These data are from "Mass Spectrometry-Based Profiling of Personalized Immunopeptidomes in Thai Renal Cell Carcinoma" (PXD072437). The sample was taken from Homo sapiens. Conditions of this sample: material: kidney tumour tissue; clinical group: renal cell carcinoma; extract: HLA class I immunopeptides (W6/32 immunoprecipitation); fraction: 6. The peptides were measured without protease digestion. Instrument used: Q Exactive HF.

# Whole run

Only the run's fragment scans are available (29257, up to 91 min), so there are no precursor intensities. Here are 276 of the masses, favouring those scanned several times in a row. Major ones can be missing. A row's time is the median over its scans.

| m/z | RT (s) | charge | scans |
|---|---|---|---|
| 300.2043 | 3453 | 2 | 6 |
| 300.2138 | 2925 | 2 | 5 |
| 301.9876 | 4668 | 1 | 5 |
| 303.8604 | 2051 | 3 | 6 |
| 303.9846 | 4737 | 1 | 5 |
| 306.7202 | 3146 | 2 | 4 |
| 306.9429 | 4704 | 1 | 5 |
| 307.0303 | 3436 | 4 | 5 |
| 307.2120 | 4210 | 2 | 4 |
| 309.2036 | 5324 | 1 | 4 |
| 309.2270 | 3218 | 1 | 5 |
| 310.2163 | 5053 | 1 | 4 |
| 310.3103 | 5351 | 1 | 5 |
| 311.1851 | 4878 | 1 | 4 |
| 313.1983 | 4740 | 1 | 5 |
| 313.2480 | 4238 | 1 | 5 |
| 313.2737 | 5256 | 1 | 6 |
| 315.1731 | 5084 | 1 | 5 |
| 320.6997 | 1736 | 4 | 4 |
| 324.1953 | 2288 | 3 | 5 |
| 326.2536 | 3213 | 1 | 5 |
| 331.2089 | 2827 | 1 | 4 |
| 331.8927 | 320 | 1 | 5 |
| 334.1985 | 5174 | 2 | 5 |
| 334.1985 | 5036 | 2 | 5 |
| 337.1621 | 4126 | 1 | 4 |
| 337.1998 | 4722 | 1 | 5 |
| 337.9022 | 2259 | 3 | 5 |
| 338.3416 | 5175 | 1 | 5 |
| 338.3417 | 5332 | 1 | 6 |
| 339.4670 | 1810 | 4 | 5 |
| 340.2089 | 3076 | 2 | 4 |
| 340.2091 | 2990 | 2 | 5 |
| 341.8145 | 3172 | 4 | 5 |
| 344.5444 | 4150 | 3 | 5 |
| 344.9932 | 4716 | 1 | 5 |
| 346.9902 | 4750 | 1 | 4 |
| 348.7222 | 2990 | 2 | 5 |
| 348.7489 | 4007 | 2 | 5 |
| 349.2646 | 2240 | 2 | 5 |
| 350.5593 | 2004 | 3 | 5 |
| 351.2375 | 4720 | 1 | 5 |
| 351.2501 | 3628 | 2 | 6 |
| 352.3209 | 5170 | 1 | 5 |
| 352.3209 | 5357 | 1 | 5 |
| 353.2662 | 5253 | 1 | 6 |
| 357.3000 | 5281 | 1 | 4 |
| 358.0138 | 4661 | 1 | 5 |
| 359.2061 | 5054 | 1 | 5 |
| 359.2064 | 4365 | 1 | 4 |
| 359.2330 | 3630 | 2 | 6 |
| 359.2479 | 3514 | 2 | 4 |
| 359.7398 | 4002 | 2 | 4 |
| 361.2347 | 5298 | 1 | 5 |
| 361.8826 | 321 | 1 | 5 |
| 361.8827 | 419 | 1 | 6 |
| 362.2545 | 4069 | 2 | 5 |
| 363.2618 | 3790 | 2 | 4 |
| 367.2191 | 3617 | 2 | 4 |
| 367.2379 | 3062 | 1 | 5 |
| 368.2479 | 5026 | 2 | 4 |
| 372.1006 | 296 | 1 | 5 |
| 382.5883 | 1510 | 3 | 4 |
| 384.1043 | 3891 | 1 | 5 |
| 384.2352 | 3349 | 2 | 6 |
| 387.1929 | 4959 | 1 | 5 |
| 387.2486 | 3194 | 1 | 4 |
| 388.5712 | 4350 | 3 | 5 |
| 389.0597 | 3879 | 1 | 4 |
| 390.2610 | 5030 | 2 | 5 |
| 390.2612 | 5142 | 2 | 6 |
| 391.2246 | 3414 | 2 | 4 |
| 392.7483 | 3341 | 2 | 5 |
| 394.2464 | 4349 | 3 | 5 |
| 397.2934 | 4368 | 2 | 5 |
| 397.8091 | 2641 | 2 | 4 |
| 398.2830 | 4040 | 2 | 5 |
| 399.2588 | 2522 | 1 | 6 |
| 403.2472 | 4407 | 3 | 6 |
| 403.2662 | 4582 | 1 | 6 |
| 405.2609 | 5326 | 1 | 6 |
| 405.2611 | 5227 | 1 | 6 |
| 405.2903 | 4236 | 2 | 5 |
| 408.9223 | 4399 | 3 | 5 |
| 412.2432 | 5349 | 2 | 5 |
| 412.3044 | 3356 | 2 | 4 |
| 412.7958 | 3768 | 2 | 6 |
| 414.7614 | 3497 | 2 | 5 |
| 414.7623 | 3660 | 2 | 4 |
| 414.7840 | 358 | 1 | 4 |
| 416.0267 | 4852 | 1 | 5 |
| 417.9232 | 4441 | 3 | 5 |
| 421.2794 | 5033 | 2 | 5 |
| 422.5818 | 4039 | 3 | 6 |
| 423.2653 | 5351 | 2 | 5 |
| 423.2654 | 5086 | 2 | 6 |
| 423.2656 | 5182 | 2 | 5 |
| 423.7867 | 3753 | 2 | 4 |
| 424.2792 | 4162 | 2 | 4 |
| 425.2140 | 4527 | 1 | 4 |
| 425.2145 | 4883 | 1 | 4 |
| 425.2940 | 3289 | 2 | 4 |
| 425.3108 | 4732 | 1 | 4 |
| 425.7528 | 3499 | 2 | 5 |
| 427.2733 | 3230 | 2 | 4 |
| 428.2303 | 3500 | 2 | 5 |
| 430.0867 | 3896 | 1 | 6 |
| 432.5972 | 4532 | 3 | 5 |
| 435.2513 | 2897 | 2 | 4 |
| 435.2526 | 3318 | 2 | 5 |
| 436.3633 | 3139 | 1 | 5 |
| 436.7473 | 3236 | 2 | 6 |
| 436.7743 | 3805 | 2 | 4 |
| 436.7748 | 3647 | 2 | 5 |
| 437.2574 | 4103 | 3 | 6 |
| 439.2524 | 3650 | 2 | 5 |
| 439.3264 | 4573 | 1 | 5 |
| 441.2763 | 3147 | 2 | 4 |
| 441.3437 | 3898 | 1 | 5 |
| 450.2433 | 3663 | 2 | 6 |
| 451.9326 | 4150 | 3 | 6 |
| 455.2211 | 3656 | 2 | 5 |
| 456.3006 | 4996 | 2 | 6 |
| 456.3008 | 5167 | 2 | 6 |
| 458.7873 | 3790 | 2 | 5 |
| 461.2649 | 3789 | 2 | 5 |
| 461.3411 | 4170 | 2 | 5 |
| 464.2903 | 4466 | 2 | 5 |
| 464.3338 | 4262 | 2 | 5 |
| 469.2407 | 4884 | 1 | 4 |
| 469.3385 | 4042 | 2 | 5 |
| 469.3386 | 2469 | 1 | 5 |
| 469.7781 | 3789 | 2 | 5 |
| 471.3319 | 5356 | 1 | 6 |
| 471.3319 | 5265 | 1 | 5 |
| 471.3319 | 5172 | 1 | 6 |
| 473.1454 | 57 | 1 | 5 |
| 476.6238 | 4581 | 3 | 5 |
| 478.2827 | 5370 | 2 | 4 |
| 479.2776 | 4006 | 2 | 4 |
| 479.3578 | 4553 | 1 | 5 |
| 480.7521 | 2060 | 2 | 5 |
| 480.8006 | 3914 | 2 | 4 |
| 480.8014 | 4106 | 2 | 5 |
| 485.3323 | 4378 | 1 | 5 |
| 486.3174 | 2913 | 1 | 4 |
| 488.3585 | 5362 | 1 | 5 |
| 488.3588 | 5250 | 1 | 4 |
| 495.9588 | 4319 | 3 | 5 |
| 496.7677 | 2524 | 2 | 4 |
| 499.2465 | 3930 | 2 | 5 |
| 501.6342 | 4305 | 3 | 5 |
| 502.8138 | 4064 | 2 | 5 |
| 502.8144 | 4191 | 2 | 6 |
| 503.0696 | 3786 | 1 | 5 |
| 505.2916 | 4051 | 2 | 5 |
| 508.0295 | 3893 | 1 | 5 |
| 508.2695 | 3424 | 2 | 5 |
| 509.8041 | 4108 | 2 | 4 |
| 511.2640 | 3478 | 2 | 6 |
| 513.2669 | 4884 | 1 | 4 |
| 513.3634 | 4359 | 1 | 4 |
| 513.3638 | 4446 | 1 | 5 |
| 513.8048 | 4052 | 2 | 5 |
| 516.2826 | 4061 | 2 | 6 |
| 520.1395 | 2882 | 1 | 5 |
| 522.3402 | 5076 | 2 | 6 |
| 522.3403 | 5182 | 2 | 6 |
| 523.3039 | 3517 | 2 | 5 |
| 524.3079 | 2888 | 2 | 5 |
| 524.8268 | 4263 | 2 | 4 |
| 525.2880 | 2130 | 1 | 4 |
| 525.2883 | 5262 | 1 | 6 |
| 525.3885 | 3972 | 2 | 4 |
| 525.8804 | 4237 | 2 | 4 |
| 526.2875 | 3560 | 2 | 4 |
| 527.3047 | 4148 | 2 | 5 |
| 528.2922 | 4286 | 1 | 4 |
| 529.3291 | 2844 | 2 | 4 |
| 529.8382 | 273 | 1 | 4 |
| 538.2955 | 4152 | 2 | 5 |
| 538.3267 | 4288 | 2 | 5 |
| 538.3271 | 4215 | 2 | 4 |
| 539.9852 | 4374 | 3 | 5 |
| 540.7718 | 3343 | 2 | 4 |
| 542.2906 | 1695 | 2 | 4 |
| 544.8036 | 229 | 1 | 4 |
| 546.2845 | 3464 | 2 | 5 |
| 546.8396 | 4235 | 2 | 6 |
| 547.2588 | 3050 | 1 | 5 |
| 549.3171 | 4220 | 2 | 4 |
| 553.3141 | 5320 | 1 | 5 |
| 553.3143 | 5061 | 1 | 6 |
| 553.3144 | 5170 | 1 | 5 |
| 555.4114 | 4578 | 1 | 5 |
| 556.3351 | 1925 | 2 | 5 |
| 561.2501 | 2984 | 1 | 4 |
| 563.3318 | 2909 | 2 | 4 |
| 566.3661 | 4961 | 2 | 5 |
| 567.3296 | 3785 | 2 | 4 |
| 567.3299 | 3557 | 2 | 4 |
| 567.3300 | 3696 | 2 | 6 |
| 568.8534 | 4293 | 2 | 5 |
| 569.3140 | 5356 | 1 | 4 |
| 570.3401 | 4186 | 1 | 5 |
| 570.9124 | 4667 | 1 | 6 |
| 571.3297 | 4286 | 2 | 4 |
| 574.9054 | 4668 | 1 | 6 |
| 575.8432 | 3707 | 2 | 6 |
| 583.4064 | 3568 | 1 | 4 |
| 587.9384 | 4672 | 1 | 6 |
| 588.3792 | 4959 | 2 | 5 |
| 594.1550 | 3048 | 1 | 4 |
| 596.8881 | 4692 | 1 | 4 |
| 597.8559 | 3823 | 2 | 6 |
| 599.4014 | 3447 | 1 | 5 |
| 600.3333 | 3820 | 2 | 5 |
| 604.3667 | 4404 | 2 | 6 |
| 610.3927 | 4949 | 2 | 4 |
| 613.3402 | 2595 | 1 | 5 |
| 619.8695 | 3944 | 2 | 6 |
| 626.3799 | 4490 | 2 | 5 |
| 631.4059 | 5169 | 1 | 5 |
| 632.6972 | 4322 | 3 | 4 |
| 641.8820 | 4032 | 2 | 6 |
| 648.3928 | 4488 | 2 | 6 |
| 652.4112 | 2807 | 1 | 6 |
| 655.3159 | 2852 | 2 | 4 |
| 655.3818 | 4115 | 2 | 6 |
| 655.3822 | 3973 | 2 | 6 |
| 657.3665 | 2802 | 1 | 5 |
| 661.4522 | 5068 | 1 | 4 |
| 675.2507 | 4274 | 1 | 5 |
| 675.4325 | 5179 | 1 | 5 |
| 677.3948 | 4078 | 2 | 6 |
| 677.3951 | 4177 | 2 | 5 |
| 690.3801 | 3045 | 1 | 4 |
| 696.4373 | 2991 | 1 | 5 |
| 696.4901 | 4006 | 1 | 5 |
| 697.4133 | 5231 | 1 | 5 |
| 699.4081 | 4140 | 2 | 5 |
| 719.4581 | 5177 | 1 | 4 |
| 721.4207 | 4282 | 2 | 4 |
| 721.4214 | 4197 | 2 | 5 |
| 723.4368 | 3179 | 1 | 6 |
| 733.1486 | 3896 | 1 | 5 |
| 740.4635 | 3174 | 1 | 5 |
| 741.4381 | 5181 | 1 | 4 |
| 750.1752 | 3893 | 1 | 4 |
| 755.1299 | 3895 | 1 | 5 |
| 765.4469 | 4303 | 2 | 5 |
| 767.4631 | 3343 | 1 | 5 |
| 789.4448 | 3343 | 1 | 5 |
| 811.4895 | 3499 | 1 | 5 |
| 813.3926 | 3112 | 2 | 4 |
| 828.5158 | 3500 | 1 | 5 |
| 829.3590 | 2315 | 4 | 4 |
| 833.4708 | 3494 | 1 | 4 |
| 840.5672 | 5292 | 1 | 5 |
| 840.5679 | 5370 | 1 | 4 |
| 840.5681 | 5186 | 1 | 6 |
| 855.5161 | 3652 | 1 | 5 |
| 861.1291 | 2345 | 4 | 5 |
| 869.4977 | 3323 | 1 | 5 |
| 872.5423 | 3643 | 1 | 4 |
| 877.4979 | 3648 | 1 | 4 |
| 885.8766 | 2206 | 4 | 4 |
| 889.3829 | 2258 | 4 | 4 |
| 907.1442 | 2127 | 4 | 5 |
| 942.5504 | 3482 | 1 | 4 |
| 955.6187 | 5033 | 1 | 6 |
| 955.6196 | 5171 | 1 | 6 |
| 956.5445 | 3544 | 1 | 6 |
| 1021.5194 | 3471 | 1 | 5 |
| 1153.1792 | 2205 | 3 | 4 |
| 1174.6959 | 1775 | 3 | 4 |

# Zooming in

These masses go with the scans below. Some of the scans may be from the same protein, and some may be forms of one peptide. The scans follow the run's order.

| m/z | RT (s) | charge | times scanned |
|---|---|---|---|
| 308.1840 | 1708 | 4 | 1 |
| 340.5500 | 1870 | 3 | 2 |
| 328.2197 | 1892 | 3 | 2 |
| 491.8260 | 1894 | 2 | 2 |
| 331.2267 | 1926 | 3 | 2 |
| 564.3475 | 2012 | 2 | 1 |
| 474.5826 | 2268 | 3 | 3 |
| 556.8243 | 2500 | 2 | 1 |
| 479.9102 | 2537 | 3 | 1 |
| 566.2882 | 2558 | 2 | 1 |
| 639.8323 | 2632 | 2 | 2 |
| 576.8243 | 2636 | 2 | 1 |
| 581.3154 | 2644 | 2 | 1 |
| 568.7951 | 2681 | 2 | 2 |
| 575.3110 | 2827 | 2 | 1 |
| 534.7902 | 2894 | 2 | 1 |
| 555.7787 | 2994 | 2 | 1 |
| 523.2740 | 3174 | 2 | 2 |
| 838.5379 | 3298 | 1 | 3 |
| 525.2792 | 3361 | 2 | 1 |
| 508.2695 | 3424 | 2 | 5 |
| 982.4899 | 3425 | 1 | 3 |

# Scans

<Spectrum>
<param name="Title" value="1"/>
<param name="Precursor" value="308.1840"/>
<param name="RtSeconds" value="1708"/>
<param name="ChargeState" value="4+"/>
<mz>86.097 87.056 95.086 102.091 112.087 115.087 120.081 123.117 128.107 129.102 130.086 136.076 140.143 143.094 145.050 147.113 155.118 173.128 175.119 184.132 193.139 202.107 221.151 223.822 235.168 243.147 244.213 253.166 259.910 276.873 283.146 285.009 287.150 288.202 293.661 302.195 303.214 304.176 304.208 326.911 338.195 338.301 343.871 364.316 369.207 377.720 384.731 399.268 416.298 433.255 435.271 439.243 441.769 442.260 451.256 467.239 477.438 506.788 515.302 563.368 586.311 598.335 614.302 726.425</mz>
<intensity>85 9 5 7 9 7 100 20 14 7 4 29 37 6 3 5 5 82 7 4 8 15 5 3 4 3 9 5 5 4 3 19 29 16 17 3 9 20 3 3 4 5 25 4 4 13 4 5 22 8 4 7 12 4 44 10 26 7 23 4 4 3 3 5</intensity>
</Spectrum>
First choice: SIFRYFLRK 99%
Source protein: Ankyrin repeat and SOCS box protein 3 (ASB3, Q9Y575)
Annotation:
86.097  immonium L/I
112.087  immonium R-NH3
120.081  immonium F
129.102  y1-H2O+
130.086  y1-NH3+
136.076  immonium Y
147.113  y1+
173.128  a2+
303.214  y2+
304.176  int(FR)
343.871  y7+++
399.268  y3-NH3+
416.298  y3+
433.255  y6-NH3++
441.769  y6++
467.239  int(FRY)
506.788  y7-NH3++
515.302  y7++
563.368  y4+
726.425  y5+

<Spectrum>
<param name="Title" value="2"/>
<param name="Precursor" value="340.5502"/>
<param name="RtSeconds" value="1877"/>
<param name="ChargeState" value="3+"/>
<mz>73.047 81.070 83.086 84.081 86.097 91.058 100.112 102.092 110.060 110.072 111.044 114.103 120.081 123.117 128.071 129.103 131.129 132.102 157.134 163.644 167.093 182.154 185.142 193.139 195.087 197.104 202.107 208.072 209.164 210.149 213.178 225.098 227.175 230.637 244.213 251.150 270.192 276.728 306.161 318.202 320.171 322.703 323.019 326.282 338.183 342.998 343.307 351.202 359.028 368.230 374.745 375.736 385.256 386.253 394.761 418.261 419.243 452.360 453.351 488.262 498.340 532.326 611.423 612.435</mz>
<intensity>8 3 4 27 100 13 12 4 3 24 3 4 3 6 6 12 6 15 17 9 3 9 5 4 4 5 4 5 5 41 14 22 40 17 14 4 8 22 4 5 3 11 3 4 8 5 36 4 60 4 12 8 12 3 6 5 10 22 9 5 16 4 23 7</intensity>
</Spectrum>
First choice: ALSHLLPRL 99%
Source protein: Exocyst complex component 3-like protein (EXOC3L1, Q86VI1)
Annotation:
86.097  immonium L/I
110.072  immonium H
132.102  y1+
157.134  a2+
270.192  y2-H2O+
320.171  int(LSH-H2O)
338.183  int(LSH)
368.230  y3-NH3+
374.745  y6++
385.256  y3+
418.261  y7++
498.340  y4+
611.423  y5+

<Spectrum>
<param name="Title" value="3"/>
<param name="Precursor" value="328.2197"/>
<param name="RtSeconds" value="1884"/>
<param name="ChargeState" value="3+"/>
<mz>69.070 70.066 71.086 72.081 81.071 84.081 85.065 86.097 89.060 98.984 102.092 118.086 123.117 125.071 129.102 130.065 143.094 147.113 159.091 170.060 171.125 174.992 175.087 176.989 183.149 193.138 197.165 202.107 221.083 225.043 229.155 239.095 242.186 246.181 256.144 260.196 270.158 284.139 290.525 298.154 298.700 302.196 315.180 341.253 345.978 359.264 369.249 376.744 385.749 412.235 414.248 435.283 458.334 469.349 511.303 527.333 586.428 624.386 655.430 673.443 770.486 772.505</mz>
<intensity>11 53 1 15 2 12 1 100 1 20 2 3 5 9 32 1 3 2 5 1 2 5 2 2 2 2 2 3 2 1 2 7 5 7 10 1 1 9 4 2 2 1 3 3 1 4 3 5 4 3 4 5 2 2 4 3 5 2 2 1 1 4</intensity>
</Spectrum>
First choice: IPWKVLKV 99%
Source protein: Endonuclease domain-containing 1 protein (ENDOD1, O94919)
Annotation:
70.066  immonium P
72.081  immonium V
84.081  immonium K-NH3
86.097  immonium L/I
118.086  y1+
159.091  immonium W
183.149  a2+
229.155  y2-NH3+
242.186  int(LK)
246.181  y2+
256.144  int(PW-CO)
284.139  int(PW)
290.525  y7+++
315.180  int(WK)
341.253  y3-H2O+
359.264  y3+
412.235  int(PWK)
414.248  int(WKV)
435.283  y7++
458.334  y4+
469.349  int(KVLK)
511.303  int(PWKV)
527.333  int(WKVL)
586.428  y5+
624.386  b5+
772.505  y6+

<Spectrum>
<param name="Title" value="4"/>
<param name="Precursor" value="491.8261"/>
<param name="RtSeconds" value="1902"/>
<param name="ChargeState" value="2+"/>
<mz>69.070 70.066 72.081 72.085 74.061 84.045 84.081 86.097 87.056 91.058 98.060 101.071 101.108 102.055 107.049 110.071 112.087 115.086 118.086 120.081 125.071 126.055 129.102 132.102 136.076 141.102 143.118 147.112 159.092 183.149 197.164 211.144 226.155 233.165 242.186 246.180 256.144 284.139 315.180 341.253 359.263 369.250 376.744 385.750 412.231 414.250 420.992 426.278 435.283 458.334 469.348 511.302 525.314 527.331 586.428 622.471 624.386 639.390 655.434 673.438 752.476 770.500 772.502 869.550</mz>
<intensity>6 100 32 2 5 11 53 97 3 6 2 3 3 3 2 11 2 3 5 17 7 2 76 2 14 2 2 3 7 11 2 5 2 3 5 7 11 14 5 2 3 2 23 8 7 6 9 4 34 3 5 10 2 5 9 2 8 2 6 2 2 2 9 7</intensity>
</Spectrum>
Same neutral mass as scan 3, in a different charge state and at about the same time. The peaks in common include that scan's b5+, y1+, y2+, y3+, y4+, y5+, y6+ and y7++.
First choice: IPWKVLKV 99%
Source protein: Endonuclease domain-containing 1 protein (ENDOD1, O94919)
Annotation:
70.066  immonium P
72.081  immonium V
84.081  immonium K-NH3
86.097  immonium L/I
101.108  immonium K
118.086  y1+
159.092  immonium W
183.149  a2+
211.144  b2+
242.186  int(LK)
246.180  y2+
256.144  int(PW-CO)
284.139  int(PW)
315.180  int(WK)
341.253  y3-H2O+
359.263  y3+
412.231  int(PWK)
414.250  int(WKV)
435.283  y7++
458.334  y4+
469.348  int(KVLK)
511.302  int(PWKV)
525.314  b4+
527.331  int(WKVL)
586.428  y5+
624.386  b5+
752.476  int(PWKVLK)
772.502  y6+
869.550  y7+

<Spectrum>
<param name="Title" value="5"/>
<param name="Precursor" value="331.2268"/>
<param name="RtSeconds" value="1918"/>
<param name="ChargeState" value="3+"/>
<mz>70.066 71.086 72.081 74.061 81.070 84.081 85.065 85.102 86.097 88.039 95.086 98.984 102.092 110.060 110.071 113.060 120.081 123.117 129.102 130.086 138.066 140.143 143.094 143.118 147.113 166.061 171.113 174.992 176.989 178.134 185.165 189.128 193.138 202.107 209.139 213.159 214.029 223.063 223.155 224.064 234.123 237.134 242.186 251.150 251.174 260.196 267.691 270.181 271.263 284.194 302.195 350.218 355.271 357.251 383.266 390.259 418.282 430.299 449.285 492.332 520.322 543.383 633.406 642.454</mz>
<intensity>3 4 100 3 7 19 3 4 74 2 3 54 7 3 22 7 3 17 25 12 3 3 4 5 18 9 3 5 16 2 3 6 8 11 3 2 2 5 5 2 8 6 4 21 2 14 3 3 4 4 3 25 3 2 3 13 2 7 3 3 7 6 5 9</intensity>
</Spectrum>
First choice: VLHVLGILK 99%
Source protein: NFX1-type zinc finger-containing protein 1 (ZNFX1, Q9P2E3)
Annotation:
72.081  immonium V
74.061  y1++
84.081  immonium K-NH3
86.097  immonium L/I
110.071  immonium H
129.102  y1-H2O+
130.086  y1-NH3+
143.118  int(LG-CO)
147.113  y1+
171.113  int(LG)
185.165  a2+
209.139  int(HV-CO)
213.159  b2+
223.155  int(LH-CO)
237.134  int(HV)
242.186  y2-H2O+
251.150  int(LH)
260.196  y2+
270.181  int(VLG)
284.194  int(LGI)
350.218  b3+
355.271  y3-H2O+
383.266  int(VLGI)
390.259  y7++
430.299  y4+
449.285  b4+
543.383  y5+
642.454  y6+

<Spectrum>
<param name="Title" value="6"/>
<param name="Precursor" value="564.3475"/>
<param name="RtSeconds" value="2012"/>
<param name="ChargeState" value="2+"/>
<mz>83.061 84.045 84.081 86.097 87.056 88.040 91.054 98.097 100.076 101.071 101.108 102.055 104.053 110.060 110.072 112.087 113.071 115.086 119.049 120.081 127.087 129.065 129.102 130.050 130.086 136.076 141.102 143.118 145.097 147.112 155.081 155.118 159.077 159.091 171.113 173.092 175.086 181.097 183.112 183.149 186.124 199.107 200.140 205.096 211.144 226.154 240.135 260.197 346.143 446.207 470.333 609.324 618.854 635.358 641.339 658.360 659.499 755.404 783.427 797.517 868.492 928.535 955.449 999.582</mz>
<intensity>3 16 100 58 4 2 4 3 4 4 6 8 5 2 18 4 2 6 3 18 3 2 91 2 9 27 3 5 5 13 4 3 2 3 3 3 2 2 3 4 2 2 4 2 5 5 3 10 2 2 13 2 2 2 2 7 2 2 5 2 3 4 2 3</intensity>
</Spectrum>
First choice: KAMDVLPILK 99%
Source protein: Triple functional domain protein (TRIO, O75962)
Annotation:
84.081  immonium K-NH3
86.097  immonium L/I
88.040  immonium D
101.108  a1+
104.053  immonium M
129.102  y1-H2O+
130.086  y1-NH3+
147.112  y1+
183.112  b2-NH3+
200.140  b2+
260.197  y2+
346.143  int(MDV)
446.207  b4+
470.333  y4+
641.339  b6-NH3+
658.360  b6+
755.404  b7+
797.517  y7+
868.492  b8+
999.582  y9+

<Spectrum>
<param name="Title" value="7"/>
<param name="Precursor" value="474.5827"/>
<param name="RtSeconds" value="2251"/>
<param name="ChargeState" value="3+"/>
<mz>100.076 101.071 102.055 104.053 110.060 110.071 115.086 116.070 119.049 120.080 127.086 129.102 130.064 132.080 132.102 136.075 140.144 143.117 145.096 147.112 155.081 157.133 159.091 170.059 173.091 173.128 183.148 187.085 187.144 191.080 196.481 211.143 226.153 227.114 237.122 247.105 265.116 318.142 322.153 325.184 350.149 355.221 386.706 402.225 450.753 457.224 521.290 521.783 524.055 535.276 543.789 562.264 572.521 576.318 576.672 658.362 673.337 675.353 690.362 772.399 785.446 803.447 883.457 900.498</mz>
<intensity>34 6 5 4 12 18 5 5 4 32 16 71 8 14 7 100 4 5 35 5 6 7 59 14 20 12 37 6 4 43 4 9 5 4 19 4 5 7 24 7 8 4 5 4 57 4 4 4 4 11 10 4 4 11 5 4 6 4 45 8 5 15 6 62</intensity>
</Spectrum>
First choice: ATYWPLNWRSK 99%
Source protein: Putative E3 ubiquitin-protein ligase UBR7 (UBR7, Q8N806)
Annotation:
129.102  y1-H2O+
136.075  immonium Y
145.096  a2+
147.112  y1+
155.081  b2-H2O+
159.091  immonium W
173.091  b2+
183.148  int(PL-CO)
211.143  int(PL)
237.122  int(TY-CO)
247.105  int(TY-H2O)
265.116  int(TY)
318.142  b3-H2O+
322.153  int(YW-CO)
325.184  int(PLN)
350.149  int(YW)
402.225  y6++
450.753  y7++
457.224  int(NWR)
535.276  y8-NH3++
543.789  y8++
576.318  y4+
673.337  y5-NH3+
690.362  y5+
785.446  y6-H2O+
803.447  y6+
900.498  y7+

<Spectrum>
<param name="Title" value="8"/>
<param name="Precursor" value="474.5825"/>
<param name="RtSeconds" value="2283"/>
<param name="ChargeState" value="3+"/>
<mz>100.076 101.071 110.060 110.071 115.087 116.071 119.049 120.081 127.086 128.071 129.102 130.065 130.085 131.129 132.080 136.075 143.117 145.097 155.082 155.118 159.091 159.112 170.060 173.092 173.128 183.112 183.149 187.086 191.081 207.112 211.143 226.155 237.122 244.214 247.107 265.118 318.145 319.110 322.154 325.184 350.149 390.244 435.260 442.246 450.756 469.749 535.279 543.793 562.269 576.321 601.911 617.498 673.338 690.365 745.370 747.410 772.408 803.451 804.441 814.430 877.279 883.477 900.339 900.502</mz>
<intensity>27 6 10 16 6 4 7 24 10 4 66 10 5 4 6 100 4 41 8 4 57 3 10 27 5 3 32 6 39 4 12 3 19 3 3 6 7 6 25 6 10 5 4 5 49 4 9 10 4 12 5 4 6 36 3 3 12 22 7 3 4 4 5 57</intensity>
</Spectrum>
Same precursor as scan 7. Shared peaks include that scan's b2+, y4+, y5+, y6+, y7+, y7++ and y8++.
First choice: ATYWPLNWRSK 99%
Source protein: Putative E3 ubiquitin-protein ligase UBR7 (UBR7, Q8N806)
Annotation:
129.102  y1-H2O+
130.085  y1-NH3+
136.075  immonium Y
145.097  a2+
155.082  b2-H2O+
159.091  immonium W
173.092  b2+
183.149  int(PL-CO)
211.143  int(PL)
237.122  int(TY-CO)
247.107  int(TY-H2O)
265.118  int(TY)
318.145  b3-H2O+
322.154  int(YW-CO)
325.184  int(PLN)
350.149  int(YW)
390.244  y3+
442.246  y7-NH3++
450.756  y7++
535.279  y8-NH3++
543.793  y8++
576.321  y4+
673.338  y5-NH3+
690.365  y5+
803.451  y6+
883.477  y7-NH3+
900.502  y7+

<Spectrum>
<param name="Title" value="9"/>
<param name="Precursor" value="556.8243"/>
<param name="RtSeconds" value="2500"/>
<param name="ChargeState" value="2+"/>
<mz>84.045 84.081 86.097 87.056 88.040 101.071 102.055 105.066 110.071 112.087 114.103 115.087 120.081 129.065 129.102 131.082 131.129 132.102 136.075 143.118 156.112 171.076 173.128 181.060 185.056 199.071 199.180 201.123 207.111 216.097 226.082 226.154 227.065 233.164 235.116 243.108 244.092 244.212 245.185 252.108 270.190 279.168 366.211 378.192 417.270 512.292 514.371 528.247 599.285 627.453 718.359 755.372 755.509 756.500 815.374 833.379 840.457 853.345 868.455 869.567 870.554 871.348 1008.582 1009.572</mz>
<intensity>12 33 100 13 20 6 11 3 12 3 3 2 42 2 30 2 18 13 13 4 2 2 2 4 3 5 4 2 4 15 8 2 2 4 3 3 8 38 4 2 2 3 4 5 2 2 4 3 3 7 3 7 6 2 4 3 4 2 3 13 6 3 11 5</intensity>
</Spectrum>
First choice: NENQLRILL 99%
Source protein: Zinc finger CCCH-type antiviral protein 1-like (ZC3HAV1L, Q96H79)
Annotation:
84.045  immonium E-H2O
86.097  immonium L/I
87.056  a1+
101.071  immonium Q
102.055  immonium E
112.087  immonium R-NH3
132.102  y1+
216.097  a2+
226.082  b2-H2O+
227.065  b2-NH3+
244.092  b2+
245.185  y2+
378.192  b6++
512.292  int(NQLR)
514.371  y4+
599.285  b5+
627.453  y5+
755.372  b6+
755.509  y6+
868.455  b7+
869.567  y7+

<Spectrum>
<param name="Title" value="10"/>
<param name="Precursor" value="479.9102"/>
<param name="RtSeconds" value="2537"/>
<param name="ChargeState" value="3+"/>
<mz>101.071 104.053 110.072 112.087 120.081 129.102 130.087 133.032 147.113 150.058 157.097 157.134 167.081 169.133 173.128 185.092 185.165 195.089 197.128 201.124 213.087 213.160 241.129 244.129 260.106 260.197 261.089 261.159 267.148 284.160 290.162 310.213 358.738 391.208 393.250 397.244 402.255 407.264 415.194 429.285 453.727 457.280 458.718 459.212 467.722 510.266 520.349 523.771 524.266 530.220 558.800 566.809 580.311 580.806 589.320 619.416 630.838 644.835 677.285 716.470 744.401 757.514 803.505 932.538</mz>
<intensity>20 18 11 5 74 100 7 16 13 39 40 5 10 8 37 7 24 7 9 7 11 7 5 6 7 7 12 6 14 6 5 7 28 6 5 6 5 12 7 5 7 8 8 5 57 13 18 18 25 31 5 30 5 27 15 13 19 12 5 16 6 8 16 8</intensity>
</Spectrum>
First choice: REEDFTRILQM 99%
Source protein: T-complex protein 1 subunit gamma (CCT3, P49368)
Annotation:
101.071  immonium Q
104.053  immonium M
112.087  immonium R-NH3
120.081  immonium F
150.058  y1+
260.106  y2-H2O+
261.089  y2-NH3+
415.194  b3+
458.718  b7-H2O++
459.212  b7-NH3++
467.722  b7++
524.266  b8++
530.220  b4+
580.806  b9++
644.835  b10++
677.285  b5+
744.401  y6-NH3+

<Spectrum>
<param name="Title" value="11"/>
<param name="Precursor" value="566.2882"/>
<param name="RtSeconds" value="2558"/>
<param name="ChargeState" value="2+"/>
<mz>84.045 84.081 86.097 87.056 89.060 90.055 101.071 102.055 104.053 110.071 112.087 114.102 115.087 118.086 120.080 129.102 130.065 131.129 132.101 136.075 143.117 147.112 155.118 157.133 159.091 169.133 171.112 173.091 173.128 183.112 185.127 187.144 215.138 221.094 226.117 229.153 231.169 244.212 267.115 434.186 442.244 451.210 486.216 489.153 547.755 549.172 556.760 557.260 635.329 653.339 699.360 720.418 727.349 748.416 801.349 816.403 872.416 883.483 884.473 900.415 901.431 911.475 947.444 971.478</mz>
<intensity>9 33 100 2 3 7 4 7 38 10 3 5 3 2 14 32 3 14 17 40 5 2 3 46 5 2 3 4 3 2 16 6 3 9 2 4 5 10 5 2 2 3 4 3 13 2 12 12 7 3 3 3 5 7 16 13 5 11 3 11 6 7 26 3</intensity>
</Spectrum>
First choice: ALMYRLYMA 99%
Source protein: Cytochrome b5 (CYB5A, P00167)
Annotation:
86.097  immonium L/I
90.055  y1+
104.053  immonium M
112.087  immonium R-NH3
136.075  immonium Y
157.133  a2+
185.127  b2+
221.094  y2+
451.210  int(MYR)
635.329  b5+
653.339  y5+
720.418  a6+
748.416  b6+
816.403  y6+
883.483  a7+
911.475  b7+
947.444  y7+

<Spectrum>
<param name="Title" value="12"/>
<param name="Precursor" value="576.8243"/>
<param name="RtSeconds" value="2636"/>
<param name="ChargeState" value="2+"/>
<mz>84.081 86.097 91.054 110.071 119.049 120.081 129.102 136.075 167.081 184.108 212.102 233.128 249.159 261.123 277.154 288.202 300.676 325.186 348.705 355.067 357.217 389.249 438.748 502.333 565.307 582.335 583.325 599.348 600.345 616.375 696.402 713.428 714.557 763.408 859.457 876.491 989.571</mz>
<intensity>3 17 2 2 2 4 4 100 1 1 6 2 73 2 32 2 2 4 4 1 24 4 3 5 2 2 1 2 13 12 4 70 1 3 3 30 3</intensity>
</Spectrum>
First choice: YLYPNLTRL 99%
Source protein: Sodium- and chloride-dependent GABA transporter 2 (SLC6A13, Q9NSD5)
Annotation:
86.097  immonium L/I
136.075  immonium Y
184.108  int(PN-CO)
212.102  int(PN)
233.128  int(YP-CO)
249.159  a2+
261.123  int(YP)
277.154  b2+
288.202  y2+
325.186  int(PNL)
348.705  y6-NH3++
357.217  y6++
389.249  y3+
438.748  y7++
502.333  y4+
582.335  int(PNLTR)
599.348  y5-NH3+
616.375  y5+
696.402  y6-NH3+
713.428  y6+
859.457  y7-NH3+
876.491  y7+
989.571  y8+

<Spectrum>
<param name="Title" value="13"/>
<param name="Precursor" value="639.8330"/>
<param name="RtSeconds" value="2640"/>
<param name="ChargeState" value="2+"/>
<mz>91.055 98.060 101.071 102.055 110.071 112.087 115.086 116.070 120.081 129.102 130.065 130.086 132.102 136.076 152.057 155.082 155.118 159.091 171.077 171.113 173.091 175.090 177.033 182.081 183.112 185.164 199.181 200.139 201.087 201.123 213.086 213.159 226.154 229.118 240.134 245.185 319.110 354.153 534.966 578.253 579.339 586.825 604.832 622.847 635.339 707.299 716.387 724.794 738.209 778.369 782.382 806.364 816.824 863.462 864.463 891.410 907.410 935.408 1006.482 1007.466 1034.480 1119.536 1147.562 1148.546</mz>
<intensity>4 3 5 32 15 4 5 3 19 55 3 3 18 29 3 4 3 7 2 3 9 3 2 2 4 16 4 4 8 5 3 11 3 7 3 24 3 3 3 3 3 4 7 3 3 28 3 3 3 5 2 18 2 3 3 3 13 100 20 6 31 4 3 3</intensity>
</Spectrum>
First choice: REYEEVEVLL 99%
Source protein: ER degradation-enhancing alpha-mannosidase-like protein 3 (EDEM3, Q9BZQ6)
Annotation:
102.055  immonium E
112.087  immonium R-NH3
132.102  y1+
136.076  immonium Y
185.164  int(VL-CO)
201.123  int(EV-CO)
213.159  int(VL)
229.118  int(EV)
245.185  y2+
354.153  b5++
578.253  b4+
707.299  b5+
778.369  a6+
806.364  b6+
907.410  a7+
935.408  b7+
1006.482  a8+
1034.480  b8+
1147.562  b9+

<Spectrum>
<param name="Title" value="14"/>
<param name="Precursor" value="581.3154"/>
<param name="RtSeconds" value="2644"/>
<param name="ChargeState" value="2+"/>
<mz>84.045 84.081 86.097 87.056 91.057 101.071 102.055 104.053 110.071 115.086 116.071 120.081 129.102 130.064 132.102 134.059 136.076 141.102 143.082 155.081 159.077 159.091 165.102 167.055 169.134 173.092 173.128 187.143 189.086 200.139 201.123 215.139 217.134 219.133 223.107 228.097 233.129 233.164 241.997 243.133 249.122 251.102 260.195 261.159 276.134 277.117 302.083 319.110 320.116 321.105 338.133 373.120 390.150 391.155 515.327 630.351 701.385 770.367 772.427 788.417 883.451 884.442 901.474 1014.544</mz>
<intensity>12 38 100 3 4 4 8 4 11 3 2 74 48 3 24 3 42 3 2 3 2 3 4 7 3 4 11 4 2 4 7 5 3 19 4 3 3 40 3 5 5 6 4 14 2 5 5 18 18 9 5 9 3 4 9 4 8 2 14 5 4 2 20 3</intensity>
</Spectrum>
First choice: FLEAADNLRL 99%
Source protein: Multifunctional methyltransferase subunit TRM112-like protein (TRMT112, Q9UI30)
Annotation:
84.045  immonium E-H2O
86.097  immonium L/I
87.056  immonium N
102.055  immonium E
115.086  int(AA-CO)
120.081  immonium F
132.102  y1+
143.082  int(AA)
215.139  int(LE-CO)
233.164  a2+
243.133  int(LE)
261.159  b2+
515.327  y4+
630.351  y5+
701.385  y6+
772.427  y7+
883.451  y8-H2O+
884.442  y8-NH3+
901.474  y8+
1014.544  y9+

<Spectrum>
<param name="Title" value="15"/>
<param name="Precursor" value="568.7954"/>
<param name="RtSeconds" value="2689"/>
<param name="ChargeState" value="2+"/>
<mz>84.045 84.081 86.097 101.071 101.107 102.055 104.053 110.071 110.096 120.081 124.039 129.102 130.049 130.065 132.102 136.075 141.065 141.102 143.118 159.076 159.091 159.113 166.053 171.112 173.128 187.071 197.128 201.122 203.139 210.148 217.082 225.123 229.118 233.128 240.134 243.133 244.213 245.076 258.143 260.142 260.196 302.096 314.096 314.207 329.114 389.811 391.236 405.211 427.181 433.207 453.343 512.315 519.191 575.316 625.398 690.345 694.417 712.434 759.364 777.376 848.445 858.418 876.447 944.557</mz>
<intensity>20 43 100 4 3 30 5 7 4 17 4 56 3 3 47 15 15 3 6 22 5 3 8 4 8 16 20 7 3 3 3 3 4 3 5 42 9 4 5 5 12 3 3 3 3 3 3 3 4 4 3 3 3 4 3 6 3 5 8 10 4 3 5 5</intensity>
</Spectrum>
First choice: KEFGLDSVEL 99%
Source protein: Glutamate carboxypeptidase 2 (FOLH1, Q04609)
Annotation:
84.045  immonium E-H2O
84.081  immonium K-NH3
86.097  immonium L/I
101.107  a1+
102.055  immonium E
120.081  immonium F
132.102  y1+
240.134  b2-H2O+
243.133  y2-H2O+
258.143  b2+
405.211  b3+
433.207  int(FGLD)
575.316  b5+
690.345  b6+
759.364  b7-H2O+
777.376  b7+
848.445  a8+
876.447  b8+

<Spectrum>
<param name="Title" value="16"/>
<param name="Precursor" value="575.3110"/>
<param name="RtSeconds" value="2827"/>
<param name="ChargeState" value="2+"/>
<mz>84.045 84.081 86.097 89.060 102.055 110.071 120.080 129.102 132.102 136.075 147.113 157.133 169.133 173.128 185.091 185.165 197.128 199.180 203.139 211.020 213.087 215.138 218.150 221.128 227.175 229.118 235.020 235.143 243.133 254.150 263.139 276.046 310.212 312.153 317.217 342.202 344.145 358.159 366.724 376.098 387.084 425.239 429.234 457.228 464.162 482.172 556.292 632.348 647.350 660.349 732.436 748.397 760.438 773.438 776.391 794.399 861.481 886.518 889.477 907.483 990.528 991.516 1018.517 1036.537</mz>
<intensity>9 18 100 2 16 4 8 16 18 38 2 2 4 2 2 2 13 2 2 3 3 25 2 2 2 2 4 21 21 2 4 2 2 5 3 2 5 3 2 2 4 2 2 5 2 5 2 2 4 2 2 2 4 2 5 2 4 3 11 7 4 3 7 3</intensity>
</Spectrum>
First choice: LELRTFEEL 98%
Source protein: Cell division cycle 5-like protein (CDC5L, Q99459)
Annotation:
84.045  immonium E-H2O
86.097  immonium L/I
102.055  immonium E
120.080  immonium F
132.102  y1+
215.138  a2+
243.133  b2+
732.436  a6+
760.438  b6+
776.391  y6-H2O+
794.399  y6+
861.481  a7+
889.477  b7+
907.483  y7+
990.528  a8+
1018.517  b8+
1036.537  y8+

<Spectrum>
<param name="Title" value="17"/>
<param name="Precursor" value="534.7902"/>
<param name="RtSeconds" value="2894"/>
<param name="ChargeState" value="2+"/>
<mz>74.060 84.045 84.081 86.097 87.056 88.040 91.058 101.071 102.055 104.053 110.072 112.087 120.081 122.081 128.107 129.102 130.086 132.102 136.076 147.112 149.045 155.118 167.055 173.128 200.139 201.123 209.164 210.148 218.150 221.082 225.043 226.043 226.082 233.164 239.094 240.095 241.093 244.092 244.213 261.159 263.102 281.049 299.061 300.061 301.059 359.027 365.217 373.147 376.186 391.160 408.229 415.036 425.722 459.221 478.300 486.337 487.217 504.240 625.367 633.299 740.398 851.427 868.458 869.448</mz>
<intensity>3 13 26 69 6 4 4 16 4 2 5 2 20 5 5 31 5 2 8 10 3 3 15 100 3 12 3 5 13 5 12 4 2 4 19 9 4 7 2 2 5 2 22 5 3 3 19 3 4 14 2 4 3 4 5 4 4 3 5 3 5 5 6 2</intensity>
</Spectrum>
First choice: SIQDFIFAK 99%
Source protein: DNA polymerase zeta catalytic subunit (REV3L, O60673)
Annotation:
84.045  immonium Q-NH3
84.081  immonium K-NH3
86.097  immonium L/I
88.040  immonium D
101.071  immonium Q
120.081  immonium F
129.102  y1-H2O+
130.086  y1-NH3+
147.112  y1+
173.128  a2+
200.139  y2-H2O+
201.123  b2+
218.150  y2+
233.164  int(FI-CO)
244.092  int(QD)
261.159  int(FI)
263.102  int(DF)
365.217  y3+
376.186  int(DFI)
391.160  int(QDF)
408.229  int(FIF)
425.722  y7-H2O++
478.300  y4+
504.240  int(IQDF)
625.367  y5+
740.398  y6+
851.427  b7+
868.458  y7+

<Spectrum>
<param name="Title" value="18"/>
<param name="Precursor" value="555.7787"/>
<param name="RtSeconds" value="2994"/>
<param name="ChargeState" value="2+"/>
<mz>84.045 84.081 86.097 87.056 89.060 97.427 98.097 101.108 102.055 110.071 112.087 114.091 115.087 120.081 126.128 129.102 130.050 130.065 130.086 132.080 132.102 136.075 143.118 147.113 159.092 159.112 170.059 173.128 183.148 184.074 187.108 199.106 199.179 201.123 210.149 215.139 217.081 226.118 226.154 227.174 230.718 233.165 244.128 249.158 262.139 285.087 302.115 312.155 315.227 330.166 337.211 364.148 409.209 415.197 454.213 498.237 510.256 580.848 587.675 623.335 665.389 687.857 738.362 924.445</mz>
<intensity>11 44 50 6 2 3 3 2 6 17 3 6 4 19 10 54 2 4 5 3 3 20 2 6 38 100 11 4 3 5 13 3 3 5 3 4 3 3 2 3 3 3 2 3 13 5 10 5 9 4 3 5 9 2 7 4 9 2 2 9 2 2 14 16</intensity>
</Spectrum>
First choice: SVWDLTFDK 99%
Source protein: Ubiquitin carboxyl-terminal hydrolase 40 (USP40, Q9NVE5)
Annotation:
84.081  immonium K-NH3
86.097  immonium L/I
101.108  immonium K
120.081  immonium F
129.102  y1-H2O+
130.086  y1-NH3+
147.113  y1+
159.092  immonium W
159.112  a2+
187.108  b2+
215.139  int(LT)
244.128  y2-H2O+
262.139  y2+
302.115  int(WD)
312.155  int(DLT-H2O)
330.166  int(DLT)
364.148  int(TFD)
409.209  y3+
415.197  int(WDL)
454.213  y7-NH3++
510.256  y4+
623.335  y5+
738.362  y6+
924.445  y7+

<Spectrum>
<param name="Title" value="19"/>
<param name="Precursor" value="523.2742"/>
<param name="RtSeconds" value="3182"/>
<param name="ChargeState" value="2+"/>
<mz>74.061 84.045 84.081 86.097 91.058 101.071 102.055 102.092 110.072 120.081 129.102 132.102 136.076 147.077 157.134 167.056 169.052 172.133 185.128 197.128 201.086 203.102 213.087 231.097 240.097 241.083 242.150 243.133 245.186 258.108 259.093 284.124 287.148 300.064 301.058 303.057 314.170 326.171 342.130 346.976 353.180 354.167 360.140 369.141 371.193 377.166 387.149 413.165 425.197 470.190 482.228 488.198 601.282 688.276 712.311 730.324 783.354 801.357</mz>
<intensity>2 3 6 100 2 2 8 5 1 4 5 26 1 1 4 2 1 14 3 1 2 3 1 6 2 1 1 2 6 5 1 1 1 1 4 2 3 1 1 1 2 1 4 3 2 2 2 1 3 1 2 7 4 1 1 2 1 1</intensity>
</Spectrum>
First choice: TEEQIEALL 99%
Source protein: DNA-directed RNA polymerase III subunit RPC9 (CRCP, O75575)
Annotation:
74.061  a1+
84.045  immonium E-H2O
86.097  immonium L/I
101.071  immonium Q
102.055  immonium E
132.102  y1+
157.134  int(AL-CO)
185.128  int(AL)
201.086  int(EA)
203.102  a2+
213.087  b2-H2O+
231.097  b2+
240.097  int(EQ-H2O)
241.083  int(EE-H2O)
242.150  int(QI)
243.133  int(IE)
245.186  y2+
258.108  int(EQ)
259.093  int(EE)
314.170  int(IEA)
342.130  b3-H2O+
353.180  int(EQI-H2O)
360.140  b3+
369.141  int(EEQ-H2O)
371.193  int(EQI)
387.149  int(EEQ)
470.190  b4-H2O+
488.198  b4+
601.282  b5+
712.311  b6-H2O+
730.324  b6+
783.354  b7-H2O+
801.357  b7+

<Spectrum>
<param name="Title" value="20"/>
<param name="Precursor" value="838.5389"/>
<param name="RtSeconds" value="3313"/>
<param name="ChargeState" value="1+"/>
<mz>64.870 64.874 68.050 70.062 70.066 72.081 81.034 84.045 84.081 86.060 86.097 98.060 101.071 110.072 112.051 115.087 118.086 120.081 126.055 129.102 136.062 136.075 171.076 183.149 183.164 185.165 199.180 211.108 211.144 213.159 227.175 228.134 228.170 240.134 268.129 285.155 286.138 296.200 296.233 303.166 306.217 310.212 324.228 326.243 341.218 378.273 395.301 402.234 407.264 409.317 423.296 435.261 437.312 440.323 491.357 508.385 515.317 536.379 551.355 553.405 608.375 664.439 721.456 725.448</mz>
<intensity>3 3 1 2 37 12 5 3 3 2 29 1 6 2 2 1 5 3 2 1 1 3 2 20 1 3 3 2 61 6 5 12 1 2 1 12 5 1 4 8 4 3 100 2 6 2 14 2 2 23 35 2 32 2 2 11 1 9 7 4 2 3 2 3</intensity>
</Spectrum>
First choice: IPLLVQGV 95%
Source protein: Talin-1 (TLN1, Q9Y490)
Annotation:
70.066  immonium P
72.081  immonium V
84.045  immonium Q-NH3
86.097  immonium L/I
101.071  immonium Q
118.086  y1+
183.149  a2+
185.165  int(LV-CO)
199.180  int(LL-CO)
211.144  b2+
213.159  int(LV)
227.175  int(LL)
228.134  int(VQ)
285.155  y3-H2O+
296.233  a3+
303.166  y3+
324.228  b3+
326.243  int(LLV)
341.218  int(LVQ)
402.234  y4+
409.317  a4+
423.296  int(PLLV)
437.312  b4+
508.385  a5+
515.317  y5+
536.379  b5+
551.355  int(PLLVQ)
608.375  int(PLLVQG)
664.439  b6+
721.456  b7+
725.448  y7+

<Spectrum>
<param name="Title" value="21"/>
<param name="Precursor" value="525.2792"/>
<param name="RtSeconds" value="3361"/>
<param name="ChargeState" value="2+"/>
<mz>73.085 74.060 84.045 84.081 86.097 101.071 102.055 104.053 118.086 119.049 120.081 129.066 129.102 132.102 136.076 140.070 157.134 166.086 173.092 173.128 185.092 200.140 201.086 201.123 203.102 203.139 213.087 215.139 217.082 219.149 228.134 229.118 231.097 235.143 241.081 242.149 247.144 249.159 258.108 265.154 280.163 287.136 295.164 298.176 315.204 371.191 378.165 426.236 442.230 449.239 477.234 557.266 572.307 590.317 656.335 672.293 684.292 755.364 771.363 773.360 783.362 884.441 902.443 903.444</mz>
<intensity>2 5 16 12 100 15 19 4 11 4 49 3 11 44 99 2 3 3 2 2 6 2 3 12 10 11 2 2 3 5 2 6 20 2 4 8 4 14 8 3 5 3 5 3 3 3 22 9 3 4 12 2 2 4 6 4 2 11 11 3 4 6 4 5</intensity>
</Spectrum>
First choice: TEFVIQEAL 99%
Source protein: Reticulocalbin-2 (RCN2, Q14257)
Annotation:
74.060  a1+
84.045  immonium E-H2O
86.097  immonium L/I
101.071  immonium Q
102.055  immonium E
120.081  immonium F
132.102  y1+
173.092  int(EA-CO)
201.086  int(EA)
203.102  a2+
203.139  y2+
213.087  b2-H2O+
219.149  int(FV-CO)
231.097  b2+
242.149  int(IQ)
247.144  int(FV)
258.108  int(QE)
371.191  int(IQE)
378.165  b3+
442.230  y4-H2O+
449.239  a4+
477.234  b4+
572.307  b5-H2O+
590.317  b5+

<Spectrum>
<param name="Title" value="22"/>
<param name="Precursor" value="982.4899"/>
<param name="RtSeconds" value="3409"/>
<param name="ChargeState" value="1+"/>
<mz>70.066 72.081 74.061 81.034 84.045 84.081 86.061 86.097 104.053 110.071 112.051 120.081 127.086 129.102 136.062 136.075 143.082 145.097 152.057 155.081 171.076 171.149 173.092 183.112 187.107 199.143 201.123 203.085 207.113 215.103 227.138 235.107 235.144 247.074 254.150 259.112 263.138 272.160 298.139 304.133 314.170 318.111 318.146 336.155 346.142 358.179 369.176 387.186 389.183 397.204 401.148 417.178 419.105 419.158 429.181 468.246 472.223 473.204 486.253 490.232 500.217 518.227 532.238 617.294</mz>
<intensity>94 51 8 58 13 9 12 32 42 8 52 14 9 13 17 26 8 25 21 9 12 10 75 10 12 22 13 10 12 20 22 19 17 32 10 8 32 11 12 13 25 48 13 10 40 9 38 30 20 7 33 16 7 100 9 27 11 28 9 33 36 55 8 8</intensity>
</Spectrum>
First choice: TAMDVVYAL 98%
Source protein: Histone H4 (H4C1, P62805)
Annotation:
72.081  immonium V
74.061  a1+
86.097  immonium L/I
104.053  immonium M
136.075  immonium Y
145.097  a2+
173.092  b2+
304.133  b3+
314.170  int(DVV)
318.111  int(AMD)
346.142  int(MDV)
401.148  b4-H2O+
417.178  int(AMDV)
419.158  b4+
490.232  a5+
500.217  b5-H2O+
518.227  b5+
617.294  b6+

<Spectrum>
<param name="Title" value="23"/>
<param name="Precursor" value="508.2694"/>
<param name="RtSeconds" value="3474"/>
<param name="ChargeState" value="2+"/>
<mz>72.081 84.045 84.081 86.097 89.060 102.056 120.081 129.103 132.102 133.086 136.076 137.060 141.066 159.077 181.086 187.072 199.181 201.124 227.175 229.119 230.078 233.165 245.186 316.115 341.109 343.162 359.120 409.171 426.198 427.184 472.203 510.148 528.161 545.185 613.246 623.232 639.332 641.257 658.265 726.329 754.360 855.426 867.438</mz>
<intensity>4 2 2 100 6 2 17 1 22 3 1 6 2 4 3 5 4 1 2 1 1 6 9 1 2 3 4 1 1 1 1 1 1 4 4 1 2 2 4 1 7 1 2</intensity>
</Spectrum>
First choice: GEENDIILL 99%
Source protein: NFX1-type zinc finger-containing protein 1 (ZNFX1, Q9P2E3)
Annotation:
84.045  immonium E-H2O
86.097  immonium L/I
102.056  immonium E
132.102  y1+
159.077  a2+
187.072  b2+
201.124  int(DI-CO)
227.175  y2-H2O+
229.119  int(DI)
230.078  int(ND)
245.186  y2+
316.115  b3+
341.109  int(END-H2O)
343.162  int(NDI)
359.120  int(END)
472.203  int(ENDI)
528.161  b5-NH3+
545.185  b5+
658.265  b6+

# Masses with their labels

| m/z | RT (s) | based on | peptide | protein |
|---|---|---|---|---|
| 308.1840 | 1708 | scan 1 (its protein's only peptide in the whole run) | SIFRYFLRK | ASB3 (rests on one peptide) |
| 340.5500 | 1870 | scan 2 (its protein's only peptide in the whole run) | ALSHLLPRL | EXOC3L1 (rests on one peptide) |
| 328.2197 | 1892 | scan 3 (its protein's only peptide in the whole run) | IPWKVLKV | ENDOD1 (rests on one peptide) |
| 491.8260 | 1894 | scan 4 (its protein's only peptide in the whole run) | IPWKVLKV | ENDOD1 (rests on one peptide) |
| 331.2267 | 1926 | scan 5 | VLHVLGILK | ZNFX1 |
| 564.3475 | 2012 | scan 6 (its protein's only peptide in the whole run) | KAMDVLPILK | TRIO (rests on one peptide) |
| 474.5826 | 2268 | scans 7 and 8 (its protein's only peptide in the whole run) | ATYWPLNWRSK | UBR7 (rests on one peptide) |
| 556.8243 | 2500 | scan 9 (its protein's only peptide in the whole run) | NENQLRILL | ZC3HAV1L (rests on one peptide) |
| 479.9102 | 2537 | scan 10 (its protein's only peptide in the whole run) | REEDFTRILQM | CCT3 (rests on one peptide) |
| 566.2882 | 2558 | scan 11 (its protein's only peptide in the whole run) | ALMYRLYMA | CYB5A (rests on one peptide) |
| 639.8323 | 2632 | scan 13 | REYEEVEVLL | EDEM3 |
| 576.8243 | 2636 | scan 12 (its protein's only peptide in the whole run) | YLYPNLTRL | SLC6A13 (rests on one peptide) |
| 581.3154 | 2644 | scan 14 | FLEAADNLRL | TRMT112 |
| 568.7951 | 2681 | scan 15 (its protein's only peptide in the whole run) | KEFGLDSVEL | FOLH1 (rests on one peptide) |
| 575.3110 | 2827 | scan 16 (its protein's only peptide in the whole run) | LELRTFEEL | CDC5L (rests on one peptide) |
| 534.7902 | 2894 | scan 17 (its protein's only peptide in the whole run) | SIQDFIFAK | REV3L (rests on one peptide) |
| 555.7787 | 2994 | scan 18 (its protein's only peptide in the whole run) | SVWDLTFDK | USP40 (rests on one peptide) |
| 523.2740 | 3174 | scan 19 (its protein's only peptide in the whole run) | TEEQIEALL | CRCP (rests on one peptide) |
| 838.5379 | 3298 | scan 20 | IPLLVQGV | TLN1 |
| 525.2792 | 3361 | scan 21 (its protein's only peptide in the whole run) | TEFVIQEAL | RCN2 (rests on one peptide) |
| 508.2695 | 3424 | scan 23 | GEENDIILL | ZNFX1 |
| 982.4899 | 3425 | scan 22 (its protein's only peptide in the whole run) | TAMDVVYAL | H4C1 (rests on one peptide) |

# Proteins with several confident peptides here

- Scans 5 and 23: 2 peptides of NFX1-type zinc finger-containing protein 1 (ZNFX1, Q9P2E3). These scans cover residues 204-212 and 1189-1197 of its 1918 residues.